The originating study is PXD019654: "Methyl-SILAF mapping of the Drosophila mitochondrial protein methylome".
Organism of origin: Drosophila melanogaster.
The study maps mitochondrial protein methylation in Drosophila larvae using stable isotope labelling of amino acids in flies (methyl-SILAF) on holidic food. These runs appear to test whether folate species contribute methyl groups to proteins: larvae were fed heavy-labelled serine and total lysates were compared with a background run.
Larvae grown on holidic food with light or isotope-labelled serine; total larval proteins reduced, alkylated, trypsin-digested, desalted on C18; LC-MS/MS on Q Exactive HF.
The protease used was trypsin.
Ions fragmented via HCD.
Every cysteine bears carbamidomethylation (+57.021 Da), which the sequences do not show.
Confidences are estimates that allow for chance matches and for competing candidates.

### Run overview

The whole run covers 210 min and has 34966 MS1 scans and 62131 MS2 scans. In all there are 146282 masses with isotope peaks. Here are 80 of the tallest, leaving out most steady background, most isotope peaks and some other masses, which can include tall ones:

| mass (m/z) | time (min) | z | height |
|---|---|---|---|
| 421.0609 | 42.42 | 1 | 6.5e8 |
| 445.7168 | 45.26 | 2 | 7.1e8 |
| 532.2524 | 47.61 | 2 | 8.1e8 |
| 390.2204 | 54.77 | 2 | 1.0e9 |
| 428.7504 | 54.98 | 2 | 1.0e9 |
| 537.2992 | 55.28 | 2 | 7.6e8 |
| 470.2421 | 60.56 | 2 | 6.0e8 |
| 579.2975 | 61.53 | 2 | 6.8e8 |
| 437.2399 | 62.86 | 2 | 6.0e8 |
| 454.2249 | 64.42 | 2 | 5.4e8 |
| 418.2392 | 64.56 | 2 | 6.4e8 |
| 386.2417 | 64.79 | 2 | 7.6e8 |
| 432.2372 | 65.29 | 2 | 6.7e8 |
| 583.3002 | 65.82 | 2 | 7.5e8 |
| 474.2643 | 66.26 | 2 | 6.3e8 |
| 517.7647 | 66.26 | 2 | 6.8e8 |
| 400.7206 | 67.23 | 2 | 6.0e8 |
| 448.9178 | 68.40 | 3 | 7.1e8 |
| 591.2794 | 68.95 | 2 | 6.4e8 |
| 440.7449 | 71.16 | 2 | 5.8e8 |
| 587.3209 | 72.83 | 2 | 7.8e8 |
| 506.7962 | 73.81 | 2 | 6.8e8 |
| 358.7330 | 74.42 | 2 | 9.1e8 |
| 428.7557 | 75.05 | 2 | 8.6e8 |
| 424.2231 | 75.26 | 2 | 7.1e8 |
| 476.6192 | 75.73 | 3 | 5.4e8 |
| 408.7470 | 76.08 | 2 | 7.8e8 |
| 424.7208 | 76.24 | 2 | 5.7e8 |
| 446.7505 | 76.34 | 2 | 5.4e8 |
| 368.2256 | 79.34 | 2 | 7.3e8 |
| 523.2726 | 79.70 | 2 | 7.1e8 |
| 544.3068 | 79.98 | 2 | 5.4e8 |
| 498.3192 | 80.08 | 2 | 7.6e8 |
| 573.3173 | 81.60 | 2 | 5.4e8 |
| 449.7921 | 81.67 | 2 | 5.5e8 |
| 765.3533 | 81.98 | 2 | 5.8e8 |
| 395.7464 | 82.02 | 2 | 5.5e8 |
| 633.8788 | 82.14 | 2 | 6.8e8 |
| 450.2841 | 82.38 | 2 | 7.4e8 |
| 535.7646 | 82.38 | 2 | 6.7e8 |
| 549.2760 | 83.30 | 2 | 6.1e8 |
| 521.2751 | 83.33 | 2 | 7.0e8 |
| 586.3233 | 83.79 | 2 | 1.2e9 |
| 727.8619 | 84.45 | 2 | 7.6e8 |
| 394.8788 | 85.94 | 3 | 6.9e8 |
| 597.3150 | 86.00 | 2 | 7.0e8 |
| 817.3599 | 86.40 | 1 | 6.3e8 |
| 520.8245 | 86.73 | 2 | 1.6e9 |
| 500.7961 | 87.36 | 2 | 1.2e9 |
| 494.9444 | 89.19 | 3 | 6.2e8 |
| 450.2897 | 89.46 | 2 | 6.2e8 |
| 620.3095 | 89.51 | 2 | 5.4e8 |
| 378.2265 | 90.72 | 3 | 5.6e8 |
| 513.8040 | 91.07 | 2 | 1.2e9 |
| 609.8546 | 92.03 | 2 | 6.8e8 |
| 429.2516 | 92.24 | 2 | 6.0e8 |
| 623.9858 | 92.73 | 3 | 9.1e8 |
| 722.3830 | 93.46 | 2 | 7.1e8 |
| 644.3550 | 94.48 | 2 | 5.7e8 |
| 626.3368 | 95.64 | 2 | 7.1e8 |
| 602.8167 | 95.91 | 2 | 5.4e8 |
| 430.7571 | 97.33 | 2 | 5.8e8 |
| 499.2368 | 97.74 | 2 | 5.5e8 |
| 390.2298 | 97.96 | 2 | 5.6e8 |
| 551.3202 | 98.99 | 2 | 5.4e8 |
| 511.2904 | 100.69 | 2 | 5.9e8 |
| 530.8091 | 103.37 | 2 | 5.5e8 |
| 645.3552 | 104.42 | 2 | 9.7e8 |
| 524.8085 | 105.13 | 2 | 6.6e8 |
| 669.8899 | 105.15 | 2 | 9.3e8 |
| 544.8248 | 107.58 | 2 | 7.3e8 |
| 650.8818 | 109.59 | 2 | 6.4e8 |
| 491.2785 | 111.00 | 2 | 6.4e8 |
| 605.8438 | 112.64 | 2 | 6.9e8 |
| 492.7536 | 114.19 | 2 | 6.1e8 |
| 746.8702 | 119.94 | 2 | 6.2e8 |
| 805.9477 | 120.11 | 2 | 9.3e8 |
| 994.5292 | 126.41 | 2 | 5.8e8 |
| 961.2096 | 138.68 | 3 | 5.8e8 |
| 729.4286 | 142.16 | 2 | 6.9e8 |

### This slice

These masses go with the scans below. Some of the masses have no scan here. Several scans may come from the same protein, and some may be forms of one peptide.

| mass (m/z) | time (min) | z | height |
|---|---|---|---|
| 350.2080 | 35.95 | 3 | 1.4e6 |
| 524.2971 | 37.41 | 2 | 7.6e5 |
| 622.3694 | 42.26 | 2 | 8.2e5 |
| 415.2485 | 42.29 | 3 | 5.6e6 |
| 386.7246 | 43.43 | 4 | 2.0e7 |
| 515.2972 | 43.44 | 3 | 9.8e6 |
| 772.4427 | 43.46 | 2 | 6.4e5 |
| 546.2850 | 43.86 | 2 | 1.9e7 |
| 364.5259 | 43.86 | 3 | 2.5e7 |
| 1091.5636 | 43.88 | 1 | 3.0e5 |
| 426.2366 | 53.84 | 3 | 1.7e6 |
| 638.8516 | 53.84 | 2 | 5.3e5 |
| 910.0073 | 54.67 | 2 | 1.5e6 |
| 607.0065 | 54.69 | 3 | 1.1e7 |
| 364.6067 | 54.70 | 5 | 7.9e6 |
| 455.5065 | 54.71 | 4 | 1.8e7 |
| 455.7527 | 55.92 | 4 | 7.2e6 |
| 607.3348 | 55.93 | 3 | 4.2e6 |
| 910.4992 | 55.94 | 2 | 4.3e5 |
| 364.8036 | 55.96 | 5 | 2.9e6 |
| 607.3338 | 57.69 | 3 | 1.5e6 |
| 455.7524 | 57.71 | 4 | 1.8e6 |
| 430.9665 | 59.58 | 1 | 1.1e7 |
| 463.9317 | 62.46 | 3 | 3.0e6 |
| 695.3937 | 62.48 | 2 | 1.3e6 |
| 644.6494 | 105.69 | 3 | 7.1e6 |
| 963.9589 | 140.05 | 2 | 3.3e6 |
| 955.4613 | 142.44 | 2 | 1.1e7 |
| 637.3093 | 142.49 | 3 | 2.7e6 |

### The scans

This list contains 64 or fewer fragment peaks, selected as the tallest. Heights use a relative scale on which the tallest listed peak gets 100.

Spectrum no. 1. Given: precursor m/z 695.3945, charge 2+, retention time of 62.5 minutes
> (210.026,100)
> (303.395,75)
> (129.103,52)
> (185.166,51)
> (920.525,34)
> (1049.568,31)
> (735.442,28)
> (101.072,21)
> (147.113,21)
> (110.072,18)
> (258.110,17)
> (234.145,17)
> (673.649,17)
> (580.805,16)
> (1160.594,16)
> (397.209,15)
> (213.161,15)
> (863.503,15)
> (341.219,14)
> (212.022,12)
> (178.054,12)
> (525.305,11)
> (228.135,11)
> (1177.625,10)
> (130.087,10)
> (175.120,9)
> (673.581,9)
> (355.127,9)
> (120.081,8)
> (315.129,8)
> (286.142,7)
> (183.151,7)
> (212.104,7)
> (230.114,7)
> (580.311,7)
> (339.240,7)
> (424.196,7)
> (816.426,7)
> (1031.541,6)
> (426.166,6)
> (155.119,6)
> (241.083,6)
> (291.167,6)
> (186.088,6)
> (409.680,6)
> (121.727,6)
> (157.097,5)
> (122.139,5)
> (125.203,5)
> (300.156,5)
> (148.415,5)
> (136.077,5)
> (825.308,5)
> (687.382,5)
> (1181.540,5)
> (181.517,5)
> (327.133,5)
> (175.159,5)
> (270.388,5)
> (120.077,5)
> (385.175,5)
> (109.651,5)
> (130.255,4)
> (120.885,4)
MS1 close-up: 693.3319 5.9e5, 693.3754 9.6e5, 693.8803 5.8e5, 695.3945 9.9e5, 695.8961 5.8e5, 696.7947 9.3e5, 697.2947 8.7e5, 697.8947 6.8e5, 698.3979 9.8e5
Putative peptide: LVQEGGAPIKYSK
Est. probability: 99%
Lower-ranked matches: none in contention
Protein: Succinyl-CoA:3-ketoacid-coenzyme A transferase, mitochondrial (Scot, Q9W058)
Labelled peaks:
mz,ion
147.113,y1
234.145,y2
397.209,y3
525.305,y4
735.442,y6
863.503,y8
920.525,y9
1049.568,y10
1177.625,y11
213.161,b2
341.219,b3
129.103,y1-H2O
130.087,y1-NH3
1160.594,y11-NH3
580.311,y11-H2O²⁺
580.805,y11-NH3²⁺
185.166,a2
186.088,internal-GGA
315.129,internal-QEG
339.240,internal-PIK
101.072,immonium Q
136.077,immonium Y

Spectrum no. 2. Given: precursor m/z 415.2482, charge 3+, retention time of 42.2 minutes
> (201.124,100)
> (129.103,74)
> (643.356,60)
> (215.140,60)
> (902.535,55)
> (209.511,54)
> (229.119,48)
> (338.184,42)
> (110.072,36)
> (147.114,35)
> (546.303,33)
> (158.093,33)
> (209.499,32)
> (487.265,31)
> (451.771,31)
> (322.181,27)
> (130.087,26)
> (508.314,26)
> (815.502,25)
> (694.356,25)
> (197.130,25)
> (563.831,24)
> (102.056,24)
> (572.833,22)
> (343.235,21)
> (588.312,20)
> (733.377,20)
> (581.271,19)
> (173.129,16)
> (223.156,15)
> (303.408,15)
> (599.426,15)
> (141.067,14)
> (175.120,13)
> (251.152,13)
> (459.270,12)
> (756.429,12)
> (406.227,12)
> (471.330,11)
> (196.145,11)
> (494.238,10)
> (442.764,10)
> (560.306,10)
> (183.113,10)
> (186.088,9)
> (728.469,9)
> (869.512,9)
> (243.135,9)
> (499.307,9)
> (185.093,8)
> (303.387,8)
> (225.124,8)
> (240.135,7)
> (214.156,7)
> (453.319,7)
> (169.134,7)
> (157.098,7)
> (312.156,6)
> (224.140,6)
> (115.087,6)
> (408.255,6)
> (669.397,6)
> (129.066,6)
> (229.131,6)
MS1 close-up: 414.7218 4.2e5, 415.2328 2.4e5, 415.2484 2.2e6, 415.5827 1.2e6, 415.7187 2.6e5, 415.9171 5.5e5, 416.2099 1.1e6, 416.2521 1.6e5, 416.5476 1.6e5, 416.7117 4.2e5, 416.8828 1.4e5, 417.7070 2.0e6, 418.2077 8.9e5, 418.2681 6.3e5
Putative peptide: VEISSEKKPVK
Est. probability: 99%
Lower-ranked matches: none in contention
Protein: Succinyl-CoA:3-ketoacid-coenzyme A transferase, mitochondrial (Scot, Q9W058)
Labelled peaks:
mz,ion
147.114,y1
343.235,y3
471.330,y4
599.426,y5
728.469,y6
815.502,y7
408.255,y7²⁺
902.535,y8
451.771,y8²⁺
508.314,y9²⁺
572.833,y10²⁺
229.119,b2
129.103,y1-H2O
130.087,y1-NH3
453.319,y4-H2O
442.764,y8-H2O²⁺
499.307,y9-H2O²⁺
563.831,y10-H2O²⁺
201.124,a2
102.056,immonium E

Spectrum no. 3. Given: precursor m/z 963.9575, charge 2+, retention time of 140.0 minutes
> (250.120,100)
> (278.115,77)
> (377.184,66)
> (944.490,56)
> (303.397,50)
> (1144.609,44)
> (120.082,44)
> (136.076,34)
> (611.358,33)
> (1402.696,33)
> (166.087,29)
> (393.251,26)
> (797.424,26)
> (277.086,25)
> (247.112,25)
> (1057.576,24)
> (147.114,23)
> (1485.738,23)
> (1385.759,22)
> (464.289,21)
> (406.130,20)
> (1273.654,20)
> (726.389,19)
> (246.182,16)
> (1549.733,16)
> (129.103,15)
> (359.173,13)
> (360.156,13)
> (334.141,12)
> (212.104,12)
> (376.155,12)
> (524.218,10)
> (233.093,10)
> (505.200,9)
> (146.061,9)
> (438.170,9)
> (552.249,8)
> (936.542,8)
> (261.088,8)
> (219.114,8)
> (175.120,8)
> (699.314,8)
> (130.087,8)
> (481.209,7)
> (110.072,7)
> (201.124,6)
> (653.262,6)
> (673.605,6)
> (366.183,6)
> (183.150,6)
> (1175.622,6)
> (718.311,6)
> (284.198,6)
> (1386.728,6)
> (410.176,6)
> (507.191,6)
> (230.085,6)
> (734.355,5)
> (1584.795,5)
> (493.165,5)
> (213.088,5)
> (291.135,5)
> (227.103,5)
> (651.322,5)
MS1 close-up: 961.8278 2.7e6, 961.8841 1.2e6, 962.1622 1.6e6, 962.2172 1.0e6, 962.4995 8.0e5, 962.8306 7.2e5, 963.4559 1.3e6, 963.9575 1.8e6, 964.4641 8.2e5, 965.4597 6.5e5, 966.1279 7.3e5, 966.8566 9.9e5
Putative peptide: NYVM[Oxidation]EESIFADFAFVK selected as M+1
Est. probability: 99%
Lower-ranked matches: none in contention
Protein: Succinyl-CoA:3-ketoacid-coenzyme A transferase, mitochondrial (Scot, Q9W058)
Labelled peaks:
mz,ion
147.114,y1
246.182,y2
393.251,y3
464.289,y4
611.358,y5
726.389,y6
797.424,y7
944.490,y8
1057.576,y9
1144.609,y10
1273.654,y11
1402.696,y12
1549.733,y13
278.115,b2
377.184,b3
524.218,b4
653.262,b5
129.103,y1-H2O
130.087,y1-NH3
1485.738,y13-CH4SO
1584.795,y14-CH4SO
261.088,b2-NH3
359.173,b3-H2O
360.156,b3-NH3
507.191,b4-NH3
718.311,b6-CH4SO
250.120,a2
201.124,internal-SI
219.114,internal-FA
247.112,internal-VM[Oxidation]
277.086,internal-M[Oxidation]E
334.141,internal-FAD
366.183,internal-FAF
376.155,internal-VM[Oxidation]E
406.130,internal-M[Oxidation]EE
410.176,internal-YVM[Oxidation]
481.209,internal-FADF
493.165,internal-M[Oxidation]EES
505.200,internal-VM[Oxidation]EE
120.082,immonium F
136.076,immonium Y

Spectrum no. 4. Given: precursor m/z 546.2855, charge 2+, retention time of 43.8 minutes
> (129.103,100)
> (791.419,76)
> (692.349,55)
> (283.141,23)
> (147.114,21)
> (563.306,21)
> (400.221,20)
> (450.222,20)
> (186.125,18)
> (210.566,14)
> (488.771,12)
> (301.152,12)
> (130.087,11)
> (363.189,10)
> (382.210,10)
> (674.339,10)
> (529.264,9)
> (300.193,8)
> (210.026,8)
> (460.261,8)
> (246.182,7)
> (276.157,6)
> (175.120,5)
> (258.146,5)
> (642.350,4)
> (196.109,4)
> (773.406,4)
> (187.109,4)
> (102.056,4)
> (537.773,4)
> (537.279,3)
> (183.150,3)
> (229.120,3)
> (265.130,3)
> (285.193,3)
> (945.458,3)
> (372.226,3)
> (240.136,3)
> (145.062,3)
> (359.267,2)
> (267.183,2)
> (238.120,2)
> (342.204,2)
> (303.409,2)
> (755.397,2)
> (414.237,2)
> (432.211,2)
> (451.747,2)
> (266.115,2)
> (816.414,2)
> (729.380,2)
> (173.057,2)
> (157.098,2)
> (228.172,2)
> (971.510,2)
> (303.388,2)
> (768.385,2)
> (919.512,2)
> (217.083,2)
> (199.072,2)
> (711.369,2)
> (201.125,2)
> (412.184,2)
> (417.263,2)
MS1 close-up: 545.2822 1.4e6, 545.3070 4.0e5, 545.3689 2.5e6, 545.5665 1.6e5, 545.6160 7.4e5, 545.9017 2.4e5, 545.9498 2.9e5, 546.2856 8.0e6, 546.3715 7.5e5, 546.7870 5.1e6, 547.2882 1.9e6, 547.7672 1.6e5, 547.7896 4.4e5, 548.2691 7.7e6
Putative peptide: DGKVEISSEK
Est. probability: 99%
Lower-ranked matches: none in contention
Protein: Succinyl-CoA:3-ketoacid-coenzyme A transferase, mitochondrial (Scot, Q9W058)
Labelled peaks:
mz,ion
147.114,y1
276.157,y2
363.189,y3
450.222,y4
563.306,y5
692.349,y6
791.419,y7
919.512,y8
460.261,y8²⁺
488.771,y9²⁺
173.057,b2
301.152,b3
400.221,b4
529.264,b5
642.350,b6
729.380,b7
816.414,b8
945.458,b9
129.103,y1-H2O
130.087,y1-NH3
258.146,y2-H2O
432.211,y4-H2O
674.339,y6-H2O
773.406,y7-H2O
451.747,y8-NH3²⁺
283.141,b3-H2O
382.210,b4-H2O
711.369,b7-H2O
145.062,a2
372.226,a4
537.279,precursor-H2O²⁺
537.773,precursor-NH3²⁺
186.125,internal-GK
199.072,internal-SE-H2O
201.125,internal-IS
217.083,internal-SE
228.172,internal-KV
229.120,internal-VE
285.193,internal-GKV
342.204,internal-VEI
414.237,internal-GKVE
102.056,immonium E

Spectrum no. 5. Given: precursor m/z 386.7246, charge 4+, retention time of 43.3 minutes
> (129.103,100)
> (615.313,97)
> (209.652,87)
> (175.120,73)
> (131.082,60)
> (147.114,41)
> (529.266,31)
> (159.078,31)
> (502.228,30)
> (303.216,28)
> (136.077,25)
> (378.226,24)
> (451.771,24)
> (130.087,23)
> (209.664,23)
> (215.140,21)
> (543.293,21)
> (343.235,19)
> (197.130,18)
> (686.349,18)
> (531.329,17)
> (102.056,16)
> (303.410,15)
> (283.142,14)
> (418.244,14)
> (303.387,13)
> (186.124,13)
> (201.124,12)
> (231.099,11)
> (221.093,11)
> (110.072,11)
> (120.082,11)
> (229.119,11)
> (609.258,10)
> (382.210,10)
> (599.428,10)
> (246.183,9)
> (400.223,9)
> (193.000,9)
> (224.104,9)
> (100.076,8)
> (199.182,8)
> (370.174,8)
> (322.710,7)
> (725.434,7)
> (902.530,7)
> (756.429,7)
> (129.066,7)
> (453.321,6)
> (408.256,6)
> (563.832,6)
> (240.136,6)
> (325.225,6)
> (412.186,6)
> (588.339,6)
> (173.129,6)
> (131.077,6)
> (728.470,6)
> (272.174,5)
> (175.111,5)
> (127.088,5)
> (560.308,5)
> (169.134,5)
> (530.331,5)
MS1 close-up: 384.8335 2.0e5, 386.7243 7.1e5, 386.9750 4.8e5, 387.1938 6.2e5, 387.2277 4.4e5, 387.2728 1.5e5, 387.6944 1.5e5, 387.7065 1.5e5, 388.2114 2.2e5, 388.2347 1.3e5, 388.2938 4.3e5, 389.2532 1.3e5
Against scan 2, this peptide measures about 300.15 Da heavier. The peaks in common include scan 2's y1, y3, y5, y6, y7²⁺, y8 and y8²⁺. Moved by the same mass: scan 2's b2 to 529.266 (b5 here).
Putative peptide: DGKVEISSEKKPVK
Est. probability: 99%
Lower-ranked matches: none in contention
Protein: Succinyl-CoA:3-ketoacid-coenzyme A transferase, mitochondrial (Scot, Q9W058)
Labelled peaks:
mz,ion
147.114,y1
246.183,y2
343.235,y3
599.428,y5
728.470,y6
408.256,y7²⁺
902.530,y8
451.771,y8²⁺
400.223,b4
529.266,b5
129.103,y1-H2O
130.087,y1-NH3
325.225,y3-H2O
453.321,y4-H2O
563.832,y10-H2O²⁺
283.142,b3-H2O
382.210,b4-H2O
102.056,immonium E

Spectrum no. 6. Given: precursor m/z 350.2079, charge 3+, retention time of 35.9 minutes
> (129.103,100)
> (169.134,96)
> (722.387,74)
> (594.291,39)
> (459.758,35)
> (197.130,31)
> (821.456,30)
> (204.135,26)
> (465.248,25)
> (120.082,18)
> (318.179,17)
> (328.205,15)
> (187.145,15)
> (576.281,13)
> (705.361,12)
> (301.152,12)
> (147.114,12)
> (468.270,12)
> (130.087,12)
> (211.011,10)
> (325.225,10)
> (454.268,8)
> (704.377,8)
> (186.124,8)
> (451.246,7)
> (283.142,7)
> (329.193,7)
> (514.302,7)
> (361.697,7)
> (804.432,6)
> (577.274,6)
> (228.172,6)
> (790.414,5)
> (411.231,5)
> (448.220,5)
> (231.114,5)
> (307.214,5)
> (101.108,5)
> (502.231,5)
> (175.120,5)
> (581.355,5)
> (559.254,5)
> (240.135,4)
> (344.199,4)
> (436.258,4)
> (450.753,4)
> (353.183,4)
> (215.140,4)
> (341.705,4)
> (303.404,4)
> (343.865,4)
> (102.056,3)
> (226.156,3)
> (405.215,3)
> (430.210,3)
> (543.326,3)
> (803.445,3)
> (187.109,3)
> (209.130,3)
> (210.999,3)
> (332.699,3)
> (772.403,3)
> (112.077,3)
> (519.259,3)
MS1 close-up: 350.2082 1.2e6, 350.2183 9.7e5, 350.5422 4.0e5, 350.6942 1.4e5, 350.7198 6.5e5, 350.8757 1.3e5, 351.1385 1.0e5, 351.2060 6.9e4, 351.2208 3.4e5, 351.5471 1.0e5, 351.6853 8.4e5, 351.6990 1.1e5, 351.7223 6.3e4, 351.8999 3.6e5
Putative peptide: KPVKEFNGK selected as M+2
Est. probability: 99%
Lower-ranked matches: none in contention
Protein: Succinyl-CoA:3-ketoacid-coenzyme A transferase, mitochondrial (Scot, Q9W058)
Labelled peaks:
mz,ion
147.114,y1
204.135,y2
318.179,y3
465.248,y4
594.291,y5
722.387,y6
361.697,y6²⁺
821.456,y7
411.231,y7²⁺
459.758,y8²⁺
226.156,b2
325.225,b3
450.753,b8²⁺
129.103,y1-H2O
130.087,y1-NH3
186.124,y2-H2O
187.109,y2-NH3
301.152,y3-NH3
448.220,y4-NH3
576.281,y5-H2O
704.377,y6-H2O
705.361,y6-NH3
353.183,y6-NH3²⁺
803.445,y7-H2O
804.432,y7-NH3
451.246,y8-NH3²⁺
209.130,b2-NH3
307.214,b3-H2O
101.108,a1
343.865,precursor-NH3³⁺
169.134,internal-PV-CO
197.130,internal-PV
228.172,internal-VK
405.215,internal-KEF
454.268,internal-PVKE
519.259,internal-KEFN
102.056,immonium E
120.082,immonium F
344.199,precursor-NH3³⁺ M+1

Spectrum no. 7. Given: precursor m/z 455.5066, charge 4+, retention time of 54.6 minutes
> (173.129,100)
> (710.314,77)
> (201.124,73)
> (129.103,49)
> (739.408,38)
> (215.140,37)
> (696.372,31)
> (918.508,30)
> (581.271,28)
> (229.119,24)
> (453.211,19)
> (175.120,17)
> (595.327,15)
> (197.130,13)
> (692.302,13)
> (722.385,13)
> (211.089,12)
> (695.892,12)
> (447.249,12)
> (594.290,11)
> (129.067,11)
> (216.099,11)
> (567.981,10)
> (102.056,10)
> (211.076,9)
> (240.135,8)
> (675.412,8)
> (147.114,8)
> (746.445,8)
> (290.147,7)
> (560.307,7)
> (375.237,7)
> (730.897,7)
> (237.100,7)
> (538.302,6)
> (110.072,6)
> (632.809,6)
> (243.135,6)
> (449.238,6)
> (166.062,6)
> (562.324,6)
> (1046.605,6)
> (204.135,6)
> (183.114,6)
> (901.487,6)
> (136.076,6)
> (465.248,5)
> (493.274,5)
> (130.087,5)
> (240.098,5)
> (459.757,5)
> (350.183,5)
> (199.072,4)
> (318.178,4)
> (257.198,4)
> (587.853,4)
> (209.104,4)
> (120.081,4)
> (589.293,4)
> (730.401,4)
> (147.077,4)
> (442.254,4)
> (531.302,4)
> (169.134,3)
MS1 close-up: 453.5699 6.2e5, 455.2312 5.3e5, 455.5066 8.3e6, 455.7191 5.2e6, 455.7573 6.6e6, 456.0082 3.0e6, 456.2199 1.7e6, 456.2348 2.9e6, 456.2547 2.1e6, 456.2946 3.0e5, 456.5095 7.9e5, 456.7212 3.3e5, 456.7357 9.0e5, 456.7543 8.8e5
Relative to scan 2, the neutral mass is about 575.27 Da heavier. The peaks in common include that scan's b2 and y1. Shifted by that mass, divided by the ion's charge: that scan's y3 to 918.508 (y8 here), y4 to 1046.605 (y9 here), y7²⁺ to 695.892 (y12²⁺ here), y8²⁺ to 739.408 (y13²⁺ here).
Putative peptide: VEISSEKKPVKEFNGK
Est. probability: 99%
Lower-ranked matches: none in contention
Protein: Succinyl-CoA:3-ketoacid-coenzyme A transferase, mitochondrial (Scot, Q9W058)
Labelled peaks:
mz,ion
147.114,y1
204.135,y2
318.178,y3
465.248,y4
594.290,y5
722.385,y6
918.508,y8
459.757,y8²⁺
1046.605,y9
587.853,y10²⁺
695.892,y12²⁺
739.408,y13²⁺
493.274,y13³⁺
229.119,b2
129.103,y1-H2O
130.087,y1-NH3
730.401,y13-H2O²⁺
730.897,y13-NH3²⁺
442.254,b8-H2O²⁺
201.124,a2
102.056,immonium E
120.081,immonium F

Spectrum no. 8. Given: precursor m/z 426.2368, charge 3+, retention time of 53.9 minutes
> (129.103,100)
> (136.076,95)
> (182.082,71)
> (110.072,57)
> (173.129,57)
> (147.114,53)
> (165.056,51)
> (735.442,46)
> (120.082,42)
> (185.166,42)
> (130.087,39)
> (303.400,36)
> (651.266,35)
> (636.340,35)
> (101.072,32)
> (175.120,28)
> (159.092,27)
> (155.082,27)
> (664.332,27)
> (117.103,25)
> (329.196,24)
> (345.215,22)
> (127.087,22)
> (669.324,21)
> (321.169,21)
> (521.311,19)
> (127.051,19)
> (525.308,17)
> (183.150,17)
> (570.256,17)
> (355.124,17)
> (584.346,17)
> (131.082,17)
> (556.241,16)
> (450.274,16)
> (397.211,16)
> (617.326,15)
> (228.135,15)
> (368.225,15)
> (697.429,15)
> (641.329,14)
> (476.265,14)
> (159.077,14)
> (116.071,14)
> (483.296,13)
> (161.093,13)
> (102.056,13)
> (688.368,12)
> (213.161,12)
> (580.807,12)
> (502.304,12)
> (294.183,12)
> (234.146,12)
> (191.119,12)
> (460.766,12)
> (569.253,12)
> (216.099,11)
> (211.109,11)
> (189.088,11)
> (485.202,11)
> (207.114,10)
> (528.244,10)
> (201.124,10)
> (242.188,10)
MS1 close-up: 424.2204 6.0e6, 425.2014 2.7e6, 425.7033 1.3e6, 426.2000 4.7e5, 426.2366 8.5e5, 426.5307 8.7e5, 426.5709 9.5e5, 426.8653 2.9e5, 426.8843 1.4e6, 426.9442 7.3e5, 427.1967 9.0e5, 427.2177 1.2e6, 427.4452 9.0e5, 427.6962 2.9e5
Compared with scan 1, this peptide measures about 113.09 Da lighter. The peaks in common include scan 1's y1, y2, y3, y4 and y6. Shifted by that mass: that scan's b3 to 228.135 (b2 here).
Putative peptide: VQEGGAPIKYSK
Est. probability: 99%
Lower-ranked matches: none in contention
Protein: Succinyl-CoA:3-ketoacid-coenzyme A transferase, mitochondrial (Scot, Q9W058)
Labelled peaks:
mz,ion
147.114,y1
234.146,y2
397.211,y3
525.308,y4
735.442,y6
368.225,y6²⁺
460.766,y9²⁺
228.135,b2
129.103,y1-H2O
130.087,y1-NH3
580.807,y11-NH3²⁺
211.109,b2-NH3
502.304,internal-PIKY
101.072,immonium Q
102.056,immonium E
136.076,immonium Y

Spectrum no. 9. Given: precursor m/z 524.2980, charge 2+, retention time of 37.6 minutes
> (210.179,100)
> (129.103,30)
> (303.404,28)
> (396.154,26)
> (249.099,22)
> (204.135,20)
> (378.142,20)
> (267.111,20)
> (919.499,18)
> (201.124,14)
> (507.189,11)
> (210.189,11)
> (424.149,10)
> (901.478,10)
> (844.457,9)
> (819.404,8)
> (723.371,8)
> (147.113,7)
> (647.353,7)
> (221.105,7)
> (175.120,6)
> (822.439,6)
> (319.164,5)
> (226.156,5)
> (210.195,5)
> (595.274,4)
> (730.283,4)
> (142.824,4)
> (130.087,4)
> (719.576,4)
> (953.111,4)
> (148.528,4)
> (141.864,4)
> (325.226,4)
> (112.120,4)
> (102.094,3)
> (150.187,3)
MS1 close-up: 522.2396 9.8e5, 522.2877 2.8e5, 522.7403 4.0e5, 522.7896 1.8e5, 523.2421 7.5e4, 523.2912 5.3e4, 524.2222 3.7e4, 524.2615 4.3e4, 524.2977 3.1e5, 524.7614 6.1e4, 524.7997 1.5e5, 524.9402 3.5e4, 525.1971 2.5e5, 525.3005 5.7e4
Putative peptide: KPVKEFN[Deamidated]GK
Est. probability: 99%
Lower-ranked matches: none in contention
Protein: Succinyl-CoA:3-ketoacid-coenzyme A transferase, mitochondrial (Scot, Q9W058)
Labelled peaks:
mz,ion
147.113,y1
204.135,y2
319.164,y3
595.274,y5
723.371,y6
822.439,y7
919.499,y8
226.156,b2
325.226,b3
844.457,b7
901.478,b8
129.103,y1-H2O
130.087,y1-NH3

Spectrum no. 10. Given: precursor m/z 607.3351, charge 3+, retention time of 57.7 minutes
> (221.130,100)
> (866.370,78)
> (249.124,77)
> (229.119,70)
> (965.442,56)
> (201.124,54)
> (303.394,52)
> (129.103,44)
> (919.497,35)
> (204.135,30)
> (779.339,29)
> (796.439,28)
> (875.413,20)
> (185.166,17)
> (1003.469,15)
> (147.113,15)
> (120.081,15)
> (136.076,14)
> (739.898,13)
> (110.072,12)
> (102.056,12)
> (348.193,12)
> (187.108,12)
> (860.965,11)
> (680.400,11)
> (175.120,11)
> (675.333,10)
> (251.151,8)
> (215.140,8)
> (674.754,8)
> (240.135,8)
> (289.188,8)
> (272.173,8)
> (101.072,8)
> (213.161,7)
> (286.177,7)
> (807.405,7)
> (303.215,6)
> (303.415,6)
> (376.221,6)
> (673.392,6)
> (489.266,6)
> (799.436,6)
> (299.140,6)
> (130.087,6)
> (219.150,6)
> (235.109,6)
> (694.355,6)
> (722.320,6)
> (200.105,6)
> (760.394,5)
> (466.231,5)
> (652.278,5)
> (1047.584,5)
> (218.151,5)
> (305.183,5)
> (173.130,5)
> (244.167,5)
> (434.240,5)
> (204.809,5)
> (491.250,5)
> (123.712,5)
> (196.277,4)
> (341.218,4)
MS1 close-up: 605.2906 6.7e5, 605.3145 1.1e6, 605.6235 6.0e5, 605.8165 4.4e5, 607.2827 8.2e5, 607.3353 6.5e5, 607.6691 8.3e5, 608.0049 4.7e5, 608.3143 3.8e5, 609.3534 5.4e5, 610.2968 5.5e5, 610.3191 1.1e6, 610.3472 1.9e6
Compared with scan 7, the neutral mass is about 0.99 Da heavier. The peaks in common include that scan's b2, y1 and y2. Shifted by that mass, divided by the ion's charge: that scan's y4 to 466.231, y8 to 919.497, y9 to 1047.584, y13²⁺ to 739.898.
Putative peptide: VEISSEKKPVKEFN[Deamidated]GK
Est. probability: 95%
Lower-ranked matches: none in contention
Protein: Succinyl-CoA:3-ketoacid-coenzyme A transferase, mitochondrial (Scot, Q9W058)
Labelled peaks:
mz,ion
147.113,y1
204.135,y2
466.231,y4
919.497,y8
1047.584,y9
739.898,y13²⁺
796.439,y14²⁺
860.965,y15²⁺
229.119,b2
129.103,y1-H2O
130.087,y1-NH3
187.108,y2-NH3
201.124,a2
102.056,immonium E
120.081,immonium F

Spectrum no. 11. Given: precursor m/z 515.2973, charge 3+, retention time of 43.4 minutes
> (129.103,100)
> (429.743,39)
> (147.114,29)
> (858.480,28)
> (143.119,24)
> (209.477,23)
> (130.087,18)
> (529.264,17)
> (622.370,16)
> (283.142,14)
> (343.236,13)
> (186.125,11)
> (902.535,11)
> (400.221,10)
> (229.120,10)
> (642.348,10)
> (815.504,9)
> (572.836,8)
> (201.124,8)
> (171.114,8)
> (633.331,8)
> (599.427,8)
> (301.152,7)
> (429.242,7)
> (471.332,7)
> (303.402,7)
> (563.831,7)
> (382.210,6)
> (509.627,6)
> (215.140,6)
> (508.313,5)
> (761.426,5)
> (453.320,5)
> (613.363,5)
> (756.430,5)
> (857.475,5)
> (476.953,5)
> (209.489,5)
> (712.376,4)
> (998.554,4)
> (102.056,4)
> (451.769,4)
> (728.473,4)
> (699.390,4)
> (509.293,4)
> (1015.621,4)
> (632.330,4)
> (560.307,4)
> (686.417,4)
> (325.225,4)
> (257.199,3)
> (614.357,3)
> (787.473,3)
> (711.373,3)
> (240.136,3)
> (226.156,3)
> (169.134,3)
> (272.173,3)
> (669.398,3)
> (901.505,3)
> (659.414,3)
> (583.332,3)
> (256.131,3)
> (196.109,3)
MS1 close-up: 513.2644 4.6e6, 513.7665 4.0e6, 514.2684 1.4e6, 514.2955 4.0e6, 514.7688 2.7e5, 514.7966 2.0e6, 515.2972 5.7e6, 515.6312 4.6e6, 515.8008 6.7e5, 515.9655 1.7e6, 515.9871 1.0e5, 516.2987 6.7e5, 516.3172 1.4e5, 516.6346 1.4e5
The same neutral mass as scan 5, in a different charge state and at about the same time. The peaks in common include scan 5's b4, b5, y1, y3, y5, y6, y8 and y8²⁺.
Putative peptide: DGKVEISSEKKPVK
Est. probability: 99%
Lower-ranked matches: none in contention
Protein: Succinyl-CoA:3-ketoacid-coenzyme A transferase, mitochondrial (Scot, Q9W058)
Labelled peaks:
mz,ion
147.114,y1
343.236,y3
471.332,y4
599.427,y5
728.473,y6
815.504,y7
902.535,y8
451.769,y8²⁺
1015.621,y9
508.313,y9²⁺
572.836,y10²⁺
622.370,y11²⁺
686.417,y12²⁺
476.953,y13³⁺
301.152,b3
400.221,b4
529.264,b5
642.348,b6
699.390,b13²⁺
129.103,y1-H2O
130.087,y1-NH3
325.225,y3-H2O
453.320,y4-H2O
563.831,y10-H2O²⁺
613.363,y11-H2O²⁺
283.142,b3-H2O
382.210,b4-H2O
256.131,b5-H2O²⁺
711.373,b7-H2O
614.357,a6
509.293,precursor-H2O³⁺
509.627,precursor-NH3³⁺
102.056,immonium E

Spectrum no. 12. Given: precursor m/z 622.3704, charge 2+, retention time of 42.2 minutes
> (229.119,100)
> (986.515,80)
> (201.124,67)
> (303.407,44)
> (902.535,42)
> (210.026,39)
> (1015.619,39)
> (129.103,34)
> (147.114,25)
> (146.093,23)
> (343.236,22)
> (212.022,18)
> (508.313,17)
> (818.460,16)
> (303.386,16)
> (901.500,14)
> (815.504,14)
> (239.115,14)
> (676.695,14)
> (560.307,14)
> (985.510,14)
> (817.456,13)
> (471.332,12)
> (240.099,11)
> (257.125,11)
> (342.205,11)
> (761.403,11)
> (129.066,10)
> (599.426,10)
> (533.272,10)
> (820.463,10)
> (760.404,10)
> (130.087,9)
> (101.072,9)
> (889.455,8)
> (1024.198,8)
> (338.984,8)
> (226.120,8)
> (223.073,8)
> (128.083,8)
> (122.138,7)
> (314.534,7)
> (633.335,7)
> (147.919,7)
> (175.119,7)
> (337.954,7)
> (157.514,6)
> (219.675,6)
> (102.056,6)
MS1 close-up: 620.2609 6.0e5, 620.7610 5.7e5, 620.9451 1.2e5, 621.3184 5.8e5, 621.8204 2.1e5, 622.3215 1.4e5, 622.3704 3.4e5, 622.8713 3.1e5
The same neutral mass as scan 2, at another charge and at about the same time. Recurring here: scan 2's b2, y1, y3, y4, y5, y7, y8 and y9²⁺.
Putative peptide: VEISSEKKPVK
Est. probability: 99%
Lower-ranked matches: none in contention
Protein: Succinyl-CoA:3-ketoacid-coenzyme A transferase, mitochondrial (Scot, Q9W058)
Labelled peaks:
mz,ion
147.114,y1
343.236,y3
471.332,y4
599.426,y5
815.504,y7
902.535,y8
1015.619,y9
508.313,y9²⁺
229.119,b2
342.205,b3
901.500,b8
129.103,y1-H2O
130.087,y1-NH3
201.124,a2
102.056,immonium E

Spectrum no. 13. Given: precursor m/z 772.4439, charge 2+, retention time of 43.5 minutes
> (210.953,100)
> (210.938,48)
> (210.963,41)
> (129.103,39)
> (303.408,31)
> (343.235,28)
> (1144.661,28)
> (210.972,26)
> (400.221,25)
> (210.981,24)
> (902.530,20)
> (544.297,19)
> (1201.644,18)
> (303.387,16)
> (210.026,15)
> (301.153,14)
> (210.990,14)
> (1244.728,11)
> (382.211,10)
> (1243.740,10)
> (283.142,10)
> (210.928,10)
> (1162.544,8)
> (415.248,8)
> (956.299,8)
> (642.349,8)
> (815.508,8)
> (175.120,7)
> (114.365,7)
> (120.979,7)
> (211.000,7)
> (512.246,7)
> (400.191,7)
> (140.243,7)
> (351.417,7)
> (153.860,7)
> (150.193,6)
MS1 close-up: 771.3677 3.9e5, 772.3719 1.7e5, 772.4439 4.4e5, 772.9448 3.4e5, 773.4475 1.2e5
The same neutral mass as scan 11, in a different charge state and at about the same time. The peaks in common include scan 11's b3, b4, b6, y3, y7 and y8.
Putative peptide: DGKVEISSEKKPVK
Est. probability: 90%
Lower-ranked matches: none in contention
Protein: Succinyl-CoA:3-ketoacid-coenzyme A transferase, mitochondrial (Scot, Q9W058)
Labelled peaks:
mz,ion
343.235,y3
815.508,y7
902.530,y8
1144.661,y10
1243.740,y11
301.153,b3
400.221,b4
642.349,b6
1201.644,b11
129.103,y1-H2O
283.142,b3-H2O
382.211,b4-H2O

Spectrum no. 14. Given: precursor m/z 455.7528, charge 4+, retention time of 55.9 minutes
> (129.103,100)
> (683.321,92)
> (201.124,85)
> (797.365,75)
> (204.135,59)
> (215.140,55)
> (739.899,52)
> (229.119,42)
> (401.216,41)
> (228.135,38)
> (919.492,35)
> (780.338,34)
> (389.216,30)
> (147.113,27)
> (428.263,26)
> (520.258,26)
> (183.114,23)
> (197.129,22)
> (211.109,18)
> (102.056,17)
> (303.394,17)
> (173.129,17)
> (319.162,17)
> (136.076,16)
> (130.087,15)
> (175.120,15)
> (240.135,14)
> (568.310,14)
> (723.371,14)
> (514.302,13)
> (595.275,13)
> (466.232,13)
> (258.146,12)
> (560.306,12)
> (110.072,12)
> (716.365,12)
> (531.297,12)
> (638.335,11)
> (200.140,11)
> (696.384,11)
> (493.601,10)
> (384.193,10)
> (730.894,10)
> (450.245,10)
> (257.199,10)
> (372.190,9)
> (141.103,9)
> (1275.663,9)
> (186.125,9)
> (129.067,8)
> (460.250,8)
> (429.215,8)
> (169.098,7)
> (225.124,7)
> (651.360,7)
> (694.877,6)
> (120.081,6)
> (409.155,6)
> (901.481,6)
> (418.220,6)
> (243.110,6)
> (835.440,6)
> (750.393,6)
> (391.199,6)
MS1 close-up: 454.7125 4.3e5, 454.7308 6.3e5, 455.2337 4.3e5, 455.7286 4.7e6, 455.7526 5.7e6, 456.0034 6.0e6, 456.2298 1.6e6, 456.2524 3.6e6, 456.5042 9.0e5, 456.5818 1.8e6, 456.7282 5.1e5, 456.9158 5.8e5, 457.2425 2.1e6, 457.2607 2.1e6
The same neutral mass as scan 10, in a different charge state, but 2 min earlier. Recurring here: that scan's b2, y1, y2, y4, y8 and y13²⁺.
Putative peptide: VEISSEKKPVKEFN[Deamidated]GK
Est. probability: 99%
Lower-ranked matches: none in contention
Protein: Succinyl-CoA:3-ketoacid-coenzyme A transferase, mitochondrial (Scot, Q9W058)
Labelled peaks:
mz,ion
147.113,y1
204.135,y2
319.162,y3
466.232,y4
595.275,y5
723.371,y6
919.492,y8
460.250,y8²⁺
696.384,y12²⁺
739.899,y13²⁺
493.601,y13³⁺
531.297,y14³⁺
229.119,b2
129.103,y1-H2O
130.087,y1-NH3
186.125,y2-H2O
730.894,y13-H2O²⁺
211.109,b2-H2O
201.124,a2
716.365,internal-PVKEFN[Deamidated]
102.056,immonium E
120.081,immonium F

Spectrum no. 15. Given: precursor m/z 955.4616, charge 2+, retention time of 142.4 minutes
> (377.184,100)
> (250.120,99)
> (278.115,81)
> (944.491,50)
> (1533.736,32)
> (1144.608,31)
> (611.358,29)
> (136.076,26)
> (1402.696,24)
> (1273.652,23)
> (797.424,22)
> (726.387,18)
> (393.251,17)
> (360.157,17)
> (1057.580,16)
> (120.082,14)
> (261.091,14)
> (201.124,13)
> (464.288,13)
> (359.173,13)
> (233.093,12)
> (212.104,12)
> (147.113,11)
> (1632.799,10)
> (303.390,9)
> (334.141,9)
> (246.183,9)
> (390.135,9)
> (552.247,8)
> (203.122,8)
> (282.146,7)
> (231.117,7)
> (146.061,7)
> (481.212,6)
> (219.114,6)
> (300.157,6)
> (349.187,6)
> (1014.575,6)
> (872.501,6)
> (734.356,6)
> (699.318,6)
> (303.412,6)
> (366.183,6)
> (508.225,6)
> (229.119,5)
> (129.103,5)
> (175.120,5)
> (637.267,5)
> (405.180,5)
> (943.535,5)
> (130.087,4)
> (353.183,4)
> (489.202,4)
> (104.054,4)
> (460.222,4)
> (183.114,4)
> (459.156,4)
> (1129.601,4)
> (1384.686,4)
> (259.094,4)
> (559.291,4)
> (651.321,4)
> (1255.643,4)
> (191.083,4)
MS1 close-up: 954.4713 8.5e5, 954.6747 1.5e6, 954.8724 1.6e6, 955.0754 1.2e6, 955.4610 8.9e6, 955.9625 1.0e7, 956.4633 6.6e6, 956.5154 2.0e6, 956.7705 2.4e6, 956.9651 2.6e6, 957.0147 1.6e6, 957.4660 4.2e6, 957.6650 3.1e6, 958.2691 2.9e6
Putative peptide: NYVMEESIFADFAFVK
Est. probability: 99%
Lower-ranked matches: none in contention
Protein: Succinyl-CoA:3-ketoacid-coenzyme A transferase, mitochondrial (Scot, Q9W058)
Labelled peaks:
mz,ion
147.113,y1
246.183,y2
393.251,y3
464.288,y4
611.358,y5
726.387,y6
797.424,y7
944.491,y8
1057.580,y9
1144.608,y10
1273.652,y11
1402.696,y12
1533.736,y13
1632.799,y14
278.115,b2
377.184,b3
508.225,b4
637.267,b5
129.103,y1-H2O
130.087,y1-NH3
1255.643,y11-H2O
1384.686,y12-H2O
261.091,b2-NH3
359.173,b3-H2O
360.157,b3-NH3
250.120,a2
349.187,a3
183.114,internal-SI-H2O
201.124,internal-SI
203.122,internal-VM-CO
219.114,internal-FA
231.117,internal-VM
259.094,internal-EE
334.141,internal-FAD
366.183,internal-FAF
390.135,internal-MEE
405.180,internal-ADFA
481.212,internal-FADF
489.202,internal-VMEE
104.054,immonium M
120.082,immonium F
136.076,immonium Y

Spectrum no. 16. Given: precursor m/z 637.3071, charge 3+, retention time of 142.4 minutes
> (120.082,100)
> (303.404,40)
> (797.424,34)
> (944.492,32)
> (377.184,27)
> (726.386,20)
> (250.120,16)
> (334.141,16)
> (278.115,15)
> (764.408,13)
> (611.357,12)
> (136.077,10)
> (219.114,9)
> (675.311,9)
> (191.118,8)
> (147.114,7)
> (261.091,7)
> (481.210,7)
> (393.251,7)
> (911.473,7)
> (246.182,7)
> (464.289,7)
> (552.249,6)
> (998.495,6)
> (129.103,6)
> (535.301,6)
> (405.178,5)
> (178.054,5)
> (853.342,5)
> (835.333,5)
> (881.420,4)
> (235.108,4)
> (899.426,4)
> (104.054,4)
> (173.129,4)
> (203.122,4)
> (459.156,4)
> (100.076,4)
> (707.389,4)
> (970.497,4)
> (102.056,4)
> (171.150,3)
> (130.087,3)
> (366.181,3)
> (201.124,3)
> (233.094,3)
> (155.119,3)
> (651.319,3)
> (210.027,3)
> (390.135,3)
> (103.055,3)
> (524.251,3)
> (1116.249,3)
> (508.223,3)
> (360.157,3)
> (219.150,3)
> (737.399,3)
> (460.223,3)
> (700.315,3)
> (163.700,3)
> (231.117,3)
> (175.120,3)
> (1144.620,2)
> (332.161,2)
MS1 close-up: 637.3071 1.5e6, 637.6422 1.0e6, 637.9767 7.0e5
Same neutral mass as scan 15, at another charge and at about the same time. Recurring here: that scan's y2, y3, y4, y5, y6, y7, y8 and y10.
Putative peptide: NYVMEESIFADFAFVK
Est. probability: 99%
Lower-ranked matches: none in contention
Protein: Succinyl-CoA:3-ketoacid-coenzyme A transferase, mitochondrial (Scot, Q9W058)
Labelled peaks:
mz,ion
147.114,y1
246.182,y2
393.251,y3
464.289,y4
611.357,y5
726.386,y6
797.424,y7
944.492,y8
1144.620,y10
278.115,b2
377.184,b3
508.223,b4
853.342,b7
129.103,y1-H2O
130.087,y1-NH3
261.091,b2-NH3
360.157,b3-NH3
835.333,b7-H2O
250.120,a2
173.129,internal-SI-CO
191.118,internal-FA-CO
201.124,internal-SI
203.122,internal-VM-CO
219.114,internal-FA
231.117,internal-VM
334.141,internal-FAD
366.181,internal-FAF
390.135,internal-MEE
405.178,internal-ADFA
481.210,internal-FADF
102.056,immonium E
104.054,immonium M
120.082,immonium F
136.077,immonium Y

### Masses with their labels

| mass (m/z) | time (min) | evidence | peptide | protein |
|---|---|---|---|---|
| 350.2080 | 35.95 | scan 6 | KPVKEFNGK selected as M+2 | Scot |
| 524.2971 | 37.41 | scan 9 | KPVKEFN[Deamidated]GK | Scot |
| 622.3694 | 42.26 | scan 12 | VEISSEKKPVK | Scot |
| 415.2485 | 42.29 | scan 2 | VEISSEKKPVK | Scot |
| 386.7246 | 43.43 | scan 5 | DGKVEISSEKKPVK | Scot |
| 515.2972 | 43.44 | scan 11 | DGKVEISSEKKPVK | Scot |
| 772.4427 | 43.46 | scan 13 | DGKVEISSEKKPVK | Scot |
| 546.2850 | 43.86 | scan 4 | DGKVEISSEK | Scot |
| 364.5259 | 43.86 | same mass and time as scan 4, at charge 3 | DGKVEISSEK | Scot |
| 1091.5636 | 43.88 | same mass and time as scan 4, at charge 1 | DGKVEISSEK | Scot |
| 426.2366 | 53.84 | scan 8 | VQEGGAPIKYSK | Scot |
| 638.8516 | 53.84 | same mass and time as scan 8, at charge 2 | VQEGGAPIKYSK | Scot |
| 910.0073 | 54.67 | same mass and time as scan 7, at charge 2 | VEISSEKKPVKEFNGK | Scot |
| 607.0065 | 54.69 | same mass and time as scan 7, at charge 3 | VEISSEKKPVKEFNGK | Scot |
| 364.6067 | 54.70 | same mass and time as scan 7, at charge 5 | VEISSEKKPVKEFNGK | Scot |
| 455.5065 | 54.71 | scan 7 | VEISSEKKPVKEFNGK | Scot |
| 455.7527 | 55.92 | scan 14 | VEISSEKKPVKEFN[Deamidated]GK | Scot |
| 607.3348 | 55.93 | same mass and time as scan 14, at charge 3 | VEISSEKKPVKEFN[Deamidated]GK | Scot |
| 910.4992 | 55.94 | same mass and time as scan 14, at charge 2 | VEISSEKKPVKEFN[Deamidated]GK | Scot |
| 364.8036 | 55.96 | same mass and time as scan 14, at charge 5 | VEISSEKKPVKEFN[Deamidated]GK | Scot |
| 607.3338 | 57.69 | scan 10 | VEISSEKKPVKEFN[Deamidated]GK | Scot |
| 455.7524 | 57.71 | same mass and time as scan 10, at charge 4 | VEISSEKKPVKEFN[Deamidated]GK | Scot |
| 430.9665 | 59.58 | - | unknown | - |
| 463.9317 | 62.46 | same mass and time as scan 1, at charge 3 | LVQEGGAPIKYSK | Scot |
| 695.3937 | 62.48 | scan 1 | LVQEGGAPIKYSK | Scot |
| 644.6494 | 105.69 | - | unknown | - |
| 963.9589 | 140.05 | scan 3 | NYVM[Oxidation]EESIFADFAFVK selected as M+1 | Scot |
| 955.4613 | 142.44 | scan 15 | NYVMEESIFADFAFVK | Scot |
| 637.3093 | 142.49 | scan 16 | NYVMEESIFADFAFVK | Scot |

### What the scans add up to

- Scans 1, 2, 3, 4, 5, 6, 7, 8, 9, 10, 11, 12, 13, 14, 15 and 16: 8 peptides of Succinyl-CoA:3-ketoacid-coenzyme A transferase, mitochondrial (Scot, Q9W058). These scans cover residues 158-205 of its 516 residues.